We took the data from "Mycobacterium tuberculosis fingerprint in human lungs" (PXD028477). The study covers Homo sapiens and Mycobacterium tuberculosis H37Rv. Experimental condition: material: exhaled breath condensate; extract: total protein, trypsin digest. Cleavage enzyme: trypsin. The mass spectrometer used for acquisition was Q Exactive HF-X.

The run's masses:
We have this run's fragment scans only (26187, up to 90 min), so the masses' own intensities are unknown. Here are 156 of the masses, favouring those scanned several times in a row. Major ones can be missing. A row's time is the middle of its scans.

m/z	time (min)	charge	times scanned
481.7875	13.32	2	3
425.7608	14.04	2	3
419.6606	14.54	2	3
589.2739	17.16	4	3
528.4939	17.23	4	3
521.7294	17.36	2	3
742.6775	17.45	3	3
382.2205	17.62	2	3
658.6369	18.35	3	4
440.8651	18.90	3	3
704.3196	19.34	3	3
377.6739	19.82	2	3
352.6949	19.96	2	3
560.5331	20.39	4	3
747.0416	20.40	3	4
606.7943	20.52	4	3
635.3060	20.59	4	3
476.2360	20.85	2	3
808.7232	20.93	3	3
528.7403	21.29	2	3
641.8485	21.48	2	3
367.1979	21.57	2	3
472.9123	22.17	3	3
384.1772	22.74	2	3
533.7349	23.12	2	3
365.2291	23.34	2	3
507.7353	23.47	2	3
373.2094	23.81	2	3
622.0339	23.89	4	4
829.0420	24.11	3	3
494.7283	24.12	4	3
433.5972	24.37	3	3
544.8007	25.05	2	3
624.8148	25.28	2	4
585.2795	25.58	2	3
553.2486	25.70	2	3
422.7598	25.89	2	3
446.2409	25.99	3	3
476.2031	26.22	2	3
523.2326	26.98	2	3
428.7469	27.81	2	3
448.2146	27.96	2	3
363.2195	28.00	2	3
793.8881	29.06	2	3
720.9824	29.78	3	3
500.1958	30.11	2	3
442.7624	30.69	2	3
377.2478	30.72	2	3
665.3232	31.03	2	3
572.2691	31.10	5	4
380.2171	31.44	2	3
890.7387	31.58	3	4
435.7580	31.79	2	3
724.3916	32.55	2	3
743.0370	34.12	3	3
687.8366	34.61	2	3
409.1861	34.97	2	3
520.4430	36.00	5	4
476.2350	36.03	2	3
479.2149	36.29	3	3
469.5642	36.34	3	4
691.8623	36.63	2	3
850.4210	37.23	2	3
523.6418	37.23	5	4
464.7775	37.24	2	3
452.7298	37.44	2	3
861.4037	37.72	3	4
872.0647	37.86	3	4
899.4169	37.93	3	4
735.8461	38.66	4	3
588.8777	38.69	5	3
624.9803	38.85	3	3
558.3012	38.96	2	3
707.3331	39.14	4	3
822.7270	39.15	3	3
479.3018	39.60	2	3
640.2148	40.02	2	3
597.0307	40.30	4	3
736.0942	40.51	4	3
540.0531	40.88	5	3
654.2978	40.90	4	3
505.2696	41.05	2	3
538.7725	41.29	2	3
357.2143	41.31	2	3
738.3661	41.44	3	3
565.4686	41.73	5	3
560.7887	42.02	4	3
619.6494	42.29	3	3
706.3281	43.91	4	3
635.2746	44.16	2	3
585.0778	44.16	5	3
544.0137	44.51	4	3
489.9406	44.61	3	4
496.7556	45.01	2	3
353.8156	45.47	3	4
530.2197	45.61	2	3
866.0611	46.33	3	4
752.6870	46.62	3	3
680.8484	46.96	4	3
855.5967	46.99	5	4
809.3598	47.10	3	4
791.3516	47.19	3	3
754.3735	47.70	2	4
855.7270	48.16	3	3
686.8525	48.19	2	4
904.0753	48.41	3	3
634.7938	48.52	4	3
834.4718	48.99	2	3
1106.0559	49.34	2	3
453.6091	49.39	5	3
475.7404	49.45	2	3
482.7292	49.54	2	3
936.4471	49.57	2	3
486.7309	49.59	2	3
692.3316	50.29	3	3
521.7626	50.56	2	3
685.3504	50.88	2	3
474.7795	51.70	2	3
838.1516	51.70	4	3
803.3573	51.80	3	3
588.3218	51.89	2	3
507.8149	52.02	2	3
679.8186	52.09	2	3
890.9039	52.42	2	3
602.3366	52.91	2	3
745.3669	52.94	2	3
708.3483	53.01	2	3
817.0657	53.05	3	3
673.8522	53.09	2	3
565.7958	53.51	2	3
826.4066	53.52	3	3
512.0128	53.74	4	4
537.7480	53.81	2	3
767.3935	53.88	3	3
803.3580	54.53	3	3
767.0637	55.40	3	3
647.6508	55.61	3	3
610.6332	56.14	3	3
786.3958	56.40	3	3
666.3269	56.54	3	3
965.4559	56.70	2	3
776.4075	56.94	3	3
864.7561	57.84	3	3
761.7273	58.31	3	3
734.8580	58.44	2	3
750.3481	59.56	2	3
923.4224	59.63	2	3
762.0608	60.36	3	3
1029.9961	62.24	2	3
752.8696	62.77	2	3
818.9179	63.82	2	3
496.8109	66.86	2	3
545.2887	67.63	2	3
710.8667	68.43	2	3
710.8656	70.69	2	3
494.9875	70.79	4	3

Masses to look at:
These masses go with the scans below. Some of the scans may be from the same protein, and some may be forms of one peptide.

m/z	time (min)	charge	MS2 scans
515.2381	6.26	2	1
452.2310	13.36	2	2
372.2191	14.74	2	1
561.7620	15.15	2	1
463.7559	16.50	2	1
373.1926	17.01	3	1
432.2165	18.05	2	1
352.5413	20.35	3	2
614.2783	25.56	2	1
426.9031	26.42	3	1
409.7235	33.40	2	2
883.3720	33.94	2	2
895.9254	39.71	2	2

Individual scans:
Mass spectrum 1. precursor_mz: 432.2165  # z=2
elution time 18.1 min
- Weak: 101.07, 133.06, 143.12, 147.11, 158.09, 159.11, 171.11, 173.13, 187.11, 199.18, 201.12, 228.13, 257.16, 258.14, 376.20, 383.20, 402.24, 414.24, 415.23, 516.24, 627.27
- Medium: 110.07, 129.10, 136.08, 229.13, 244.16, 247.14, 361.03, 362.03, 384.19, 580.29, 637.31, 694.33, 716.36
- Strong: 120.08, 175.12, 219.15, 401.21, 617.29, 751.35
Peak identities: 175.12 [y1 +R], 401.21 [y3 +PE], 516.24 [y4 +D], 617.29 [y5 +T], 716.36 [y6 +V], 247.14 [b2 +FV], 158.09 [y1-NH3], 383.20 [y3-H2O], 384.19 [y3-NH3], 219.15 [a2], 173.13 [internal VT-CO], 201.12 [internal VT], 120.08 [F immonium]
Best hit: FVTDPER - 99%

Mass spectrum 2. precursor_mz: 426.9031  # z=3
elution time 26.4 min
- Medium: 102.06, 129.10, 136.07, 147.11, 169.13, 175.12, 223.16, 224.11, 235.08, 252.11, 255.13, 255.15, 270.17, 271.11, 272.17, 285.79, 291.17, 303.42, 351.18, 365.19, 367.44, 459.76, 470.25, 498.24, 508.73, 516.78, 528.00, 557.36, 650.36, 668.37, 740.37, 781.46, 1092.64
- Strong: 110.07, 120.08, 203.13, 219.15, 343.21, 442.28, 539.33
Peak identities: 175.12 [y1 +R], 272.17 [y2 +P], 343.21 [y3 +A], 442.28 [y4 +V], 539.33 [y5 +P], 270.17 [y5 2+], 668.37 [y6 +E], 781.46 [y7 +I], 459.76 [y8 2+ +H], 516.78 [y9 2+ +N], 498.24 [b4], 740.37 [b6 +IE], 255.15 [y2-NH3], 650.36 [y6-H2O], 219.15 [a2], 470.25 [a4], 224.11 [internal NH-CO], 252.11 [internal NH], 351.18 [internal VNH], 365.19 [internal NHI], 102.06 [E immonium], 110.07 [H immonium], 120.08 [F immonium]
Best hit: FVNHIEPVAPR - 99%

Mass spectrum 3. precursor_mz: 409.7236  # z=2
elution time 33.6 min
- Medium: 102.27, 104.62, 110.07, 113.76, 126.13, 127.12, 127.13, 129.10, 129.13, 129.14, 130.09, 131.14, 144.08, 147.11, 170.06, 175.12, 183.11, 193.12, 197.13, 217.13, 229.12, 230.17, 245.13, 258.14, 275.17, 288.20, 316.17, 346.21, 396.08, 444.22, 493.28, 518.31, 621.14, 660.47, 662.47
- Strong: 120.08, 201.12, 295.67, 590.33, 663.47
Peak identities: 147.11 [y1 +K], 275.17 [y2 +Q], 346.21 [y3 +A], 493.28 [y4 +F], 590.33 [y5 +P], 295.67 [y5 2+], 229.12 [b2 +DL], 129.10 [y1-H2O], 130.09 [y1-NH3], 258.14 [y2-NH3], 201.12 [a2], 217.13 [internal PF-CO], 245.13 [internal PF], 316.17 [internal PFA], 444.22 [internal PFAQ], 120.08 [F immonium]
Best hit: DLPFAQK - 90%

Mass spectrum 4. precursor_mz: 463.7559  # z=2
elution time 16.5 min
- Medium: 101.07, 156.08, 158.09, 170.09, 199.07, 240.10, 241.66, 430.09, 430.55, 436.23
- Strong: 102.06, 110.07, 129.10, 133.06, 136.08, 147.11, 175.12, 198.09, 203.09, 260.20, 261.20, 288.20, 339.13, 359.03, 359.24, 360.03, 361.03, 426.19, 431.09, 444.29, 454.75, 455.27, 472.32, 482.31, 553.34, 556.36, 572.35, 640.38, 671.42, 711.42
Peak identities: 175.12 [y1 +R], 288.20 [y2 +L], 482.31 [y4 +PP], 241.66 [y4 2+], 553.34 [y5 +A], 640.38 [y6 +S], 711.42 [y7 +A], 158.09 [y1-NH3], 198.09 [b2-H2O], 199.07 [b2-NH3], 101.07 [a1], 454.75 [precursor-H2O 2+]
Best hit: QSASAPPLR - 99%

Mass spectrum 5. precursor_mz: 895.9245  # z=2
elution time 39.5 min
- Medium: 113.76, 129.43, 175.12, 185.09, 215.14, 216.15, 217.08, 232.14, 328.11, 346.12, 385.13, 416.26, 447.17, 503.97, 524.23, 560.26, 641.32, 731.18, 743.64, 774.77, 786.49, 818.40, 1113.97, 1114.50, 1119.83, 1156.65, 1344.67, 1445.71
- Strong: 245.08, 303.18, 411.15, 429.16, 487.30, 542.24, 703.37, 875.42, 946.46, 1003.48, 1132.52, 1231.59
Peak identities: 175.12 [y1 +R], 232.14 [y2 +G], 303.18 [y3 +A], 416.26 [y4 +I], 487.30 [y5 +A], 703.37 [y7 +TD], 818.40 [y8 +D], 875.42 [y9 +G], 946.46 [y10 +A], 1003.48 [y11 +G], 1132.52 [y12 +E], 1231.59 [y13 +V], 1344.67 [y14 +I], 1445.71 [y15 +T], 245.08 [b2 +DE], 346.12 [b3 +T], 447.17 [b4 +T], 560.26 [b5 +I], 1114.50 [y12-H2O], 328.11 [b3-H2O], 429.16 [b4-H2O], 542.24 [b5-H2O], 641.32 [b6-H2O], 217.08 [a2], 215.14 [internal TI]
Best hit: DETTIVEGAGDTDAIAGR - 99%

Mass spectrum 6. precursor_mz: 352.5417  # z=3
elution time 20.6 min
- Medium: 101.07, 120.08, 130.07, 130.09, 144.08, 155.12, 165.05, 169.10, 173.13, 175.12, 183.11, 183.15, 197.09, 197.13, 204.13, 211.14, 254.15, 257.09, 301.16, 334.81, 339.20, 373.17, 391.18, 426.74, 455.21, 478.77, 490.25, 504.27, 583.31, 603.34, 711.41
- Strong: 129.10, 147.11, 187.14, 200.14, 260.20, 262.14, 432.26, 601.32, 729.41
Peak identities: 147.11 [y1 +K], 262.14 [y2 +D], 391.18 [y3 +E], 504.27 [y4 +L], 601.32 [y5 +P], 301.16 [y5 2+], 729.41 [y6 +K], 478.77 [y8 2+ +NI], 129.10 [y1-H2O], 130.09 [y1-NH3], 373.17 [y3-H2O], 583.31 [y5-H2O], 711.41 [y6-H2O], 197.09 [b2-NH3], 455.21 [internal PLED]
Best hit: VNIKPLEDK - 99%

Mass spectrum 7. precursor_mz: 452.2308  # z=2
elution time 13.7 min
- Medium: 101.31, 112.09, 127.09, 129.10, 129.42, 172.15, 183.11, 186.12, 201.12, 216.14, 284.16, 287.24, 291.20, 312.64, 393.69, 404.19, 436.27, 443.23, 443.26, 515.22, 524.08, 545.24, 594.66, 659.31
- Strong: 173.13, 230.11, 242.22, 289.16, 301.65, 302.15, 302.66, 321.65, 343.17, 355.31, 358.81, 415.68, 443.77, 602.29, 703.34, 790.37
Peak identities: 289.16 [y2 +NR], 404.19 [y3 +D], 602.29 [y5 +PT], 301.65 [y5 2+], 703.34 [y6 +T], 790.37 [y7 +S], 201.12 [b2 +IS], 343.17 [y6-H2O 2+], 183.11 [b2-H2O], 284.16 [b3-H2O], 173.13 [a2], 443.23 [precursor-H2O 2+], 112.09 [R-NH3 immonium]
Best hit: ISTPTDNR - 99%

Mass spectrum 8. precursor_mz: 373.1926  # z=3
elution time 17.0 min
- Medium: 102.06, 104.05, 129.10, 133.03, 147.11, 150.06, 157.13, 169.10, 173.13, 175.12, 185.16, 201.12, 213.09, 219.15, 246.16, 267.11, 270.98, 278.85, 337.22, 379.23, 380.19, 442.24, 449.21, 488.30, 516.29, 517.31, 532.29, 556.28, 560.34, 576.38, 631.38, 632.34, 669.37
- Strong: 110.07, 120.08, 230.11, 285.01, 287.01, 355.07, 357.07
Peak identities: 147.11 [y1 +K], 442.24 [y4 +ASH], 556.28 [y5 +N], 669.37 [y6 +I], 129.10 [y1-H2O], 219.15 [a2], 110.07 [H immonium], 120.08 [F immonium]
Best hit: VFSDINASHK - 90%

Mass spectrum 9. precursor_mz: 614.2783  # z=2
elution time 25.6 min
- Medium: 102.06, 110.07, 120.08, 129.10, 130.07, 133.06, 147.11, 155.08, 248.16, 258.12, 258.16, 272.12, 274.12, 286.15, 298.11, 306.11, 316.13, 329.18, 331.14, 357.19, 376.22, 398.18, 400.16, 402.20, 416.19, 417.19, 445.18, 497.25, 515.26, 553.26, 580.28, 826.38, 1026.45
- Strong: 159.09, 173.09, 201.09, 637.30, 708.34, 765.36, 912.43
Peak identities: 580.28 [y6], 637.30 [y7 +G], 708.34 [y8 +A], 765.36 [y9 +G], 912.43 [y10 +F], 316.13 [b5], 298.11 [b5-H2O], 445.18 [b6-H2O], 120.08 [F immonium]
Best hit: GGGGSFGAGGGFGSR - 90%

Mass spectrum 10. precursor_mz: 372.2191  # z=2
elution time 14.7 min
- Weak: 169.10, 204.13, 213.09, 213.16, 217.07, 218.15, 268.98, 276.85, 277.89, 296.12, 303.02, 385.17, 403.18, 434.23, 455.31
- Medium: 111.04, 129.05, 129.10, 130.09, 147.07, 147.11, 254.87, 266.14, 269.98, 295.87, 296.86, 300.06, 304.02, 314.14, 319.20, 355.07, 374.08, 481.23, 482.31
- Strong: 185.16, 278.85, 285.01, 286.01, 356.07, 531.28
Peak identities: 147.11 [y1 +K], 218.15 [y2 +A], 319.20 [y3 +T], 434.23 [y4 +D], 531.28 [y5 +P], 266.14 [y5 2+], 213.16 [b2 +VI], 129.10 [y1-H2O], 130.09 [y1-NH3], 185.16 [a2], 296.12 [internal PDT-H2O], 314.14 [internal PDT], 385.17 [internal PDTA]
Best hit: VIPDTAK - 98%

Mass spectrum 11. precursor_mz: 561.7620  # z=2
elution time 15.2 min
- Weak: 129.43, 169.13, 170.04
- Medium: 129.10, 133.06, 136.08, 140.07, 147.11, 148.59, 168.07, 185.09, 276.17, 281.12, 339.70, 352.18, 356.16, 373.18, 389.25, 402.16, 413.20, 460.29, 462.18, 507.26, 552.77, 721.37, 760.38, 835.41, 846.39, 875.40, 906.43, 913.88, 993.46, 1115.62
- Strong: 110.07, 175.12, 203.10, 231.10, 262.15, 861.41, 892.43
Peak identities: 175.12 [y1 +R], 276.17 [y2 +T], 389.25 [y3 +L], 460.29 [y4 +A], 721.37 [y6 +C[+57.0215]T], 835.41 [y7 +N], 892.43 [y8 +G], 231.10 [b2 +TE], 402.16 [b4 +GN], 352.18 [y6-H2O 2+], 875.40 [y8-NH3], 203.10 [a2]
Best hit: TEGNC[+57.0215]TALTR - 95%

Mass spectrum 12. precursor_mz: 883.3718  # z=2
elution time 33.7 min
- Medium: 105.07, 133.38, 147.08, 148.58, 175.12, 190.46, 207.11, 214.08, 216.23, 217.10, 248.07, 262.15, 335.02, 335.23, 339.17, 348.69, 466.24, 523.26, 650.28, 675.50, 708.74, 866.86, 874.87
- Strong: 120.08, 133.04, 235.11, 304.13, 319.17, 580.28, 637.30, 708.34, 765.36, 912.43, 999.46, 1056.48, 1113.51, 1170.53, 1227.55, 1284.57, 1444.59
Against scan 9, the neutral mass is about 538.19 Da heavier. The peaks in common include that scan's y6, y7, y8, y9 and y10.
Peak identities: 175.12 [y1 +R], 262.15 [y2 +S], 319.17 [y3 +G], 466.24 [y4 +F], 523.26 [y5 +G], 580.28 [y6 +G], 637.30 [y7 +G], 708.34 [y8 +A], 765.36 [y9 +G], 912.43 [y10 +F], 999.46 [y11 +S], 1056.48 [y12 +G], 1113.51 [y13 +G], 1170.53 [y14 +G], 1227.55 [y15 +G], 1284.57 [y16 +G], 1444.59 [y17 +C[+57.0215]], 235.11 [b2 +FS], 217.10 [b2-H2O], 304.13 [b3-H2O], 207.11 [a2], 248.07 [internal SC[+57.0215]], 120.08 [F immonium], 133.04 [C(cam) immonium]
Best hit: FSSC[+57.0215]GGGGGSFGAGGGFGSR - 99%

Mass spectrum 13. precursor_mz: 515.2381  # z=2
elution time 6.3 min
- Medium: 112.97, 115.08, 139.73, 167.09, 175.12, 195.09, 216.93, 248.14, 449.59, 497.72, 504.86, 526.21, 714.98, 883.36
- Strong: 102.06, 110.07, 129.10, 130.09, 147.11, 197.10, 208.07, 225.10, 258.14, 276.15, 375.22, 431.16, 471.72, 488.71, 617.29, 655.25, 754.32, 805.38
Peak identities: 147.11 [y1 +K], 276.15 [y2 +E], 375.22 [y3 +V], 655.25 [b5], 754.32 [b6 +V], 883.36 [b7 +E], 129.10 [y1-H2O], 130.09 [y1-NH3], 258.14 [y2-H2O], 102.06 [E immonium]
Best hit: AEC[+47.9847]FRVEK - 35%; or something unlisted - 65%

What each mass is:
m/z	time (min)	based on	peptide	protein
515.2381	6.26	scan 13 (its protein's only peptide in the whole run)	AEC[+47.9847]FRVEK (only a guess)	CHD6, if the peptide is right (rests on one peptide)
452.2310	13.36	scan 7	ISTPTDNR	lppZ
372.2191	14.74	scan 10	VIPDTAK	groES
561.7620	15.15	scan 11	TEGNC[+57.0215]TALTR	CRNN
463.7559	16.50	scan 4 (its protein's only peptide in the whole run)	QSASAPPLR	topA (rests on one peptide)
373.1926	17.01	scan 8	VFSDINASHK	SERPINB7
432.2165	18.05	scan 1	FVTDPER	groEL2
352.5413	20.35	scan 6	VNIKPLEDK	groES
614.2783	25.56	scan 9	GGGGSFGAGGGFGSR	KRT1 (or a close relative)
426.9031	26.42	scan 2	FVNHIEPVAPR	Rv2159c
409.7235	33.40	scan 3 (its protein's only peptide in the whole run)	DLPFAQK	tpx (rests on one peptide)
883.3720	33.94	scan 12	FSSC[+57.0215]GGGGGSFGAGGGFGSR	KRT1 (or a close relative)
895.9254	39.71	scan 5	DETTIVEGAGDTDAIAGR	groEL2

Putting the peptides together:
- Scans 1 and 5: 2 peptides of Chaperonin GroEL 2 (groEL2, P9WPE7, Mycobacterium tuberculosis). These scans cover residues 202-208 and 326-343 of its 540 residues.
- Scans 6 and 10: 2 peptides of Co-chaperonin GroES (groES, P9WPE5, Mycobacterium tuberculosis). These scans cover residues 4-12 and 29-35 of its 100 residues.
- Scans 9 and 12: 2 peptides of Keratin, type II cytoskeletal 1 (KRT1, P04264, Homo sapiens). These scans cover residues 46-65 of its 644 residues.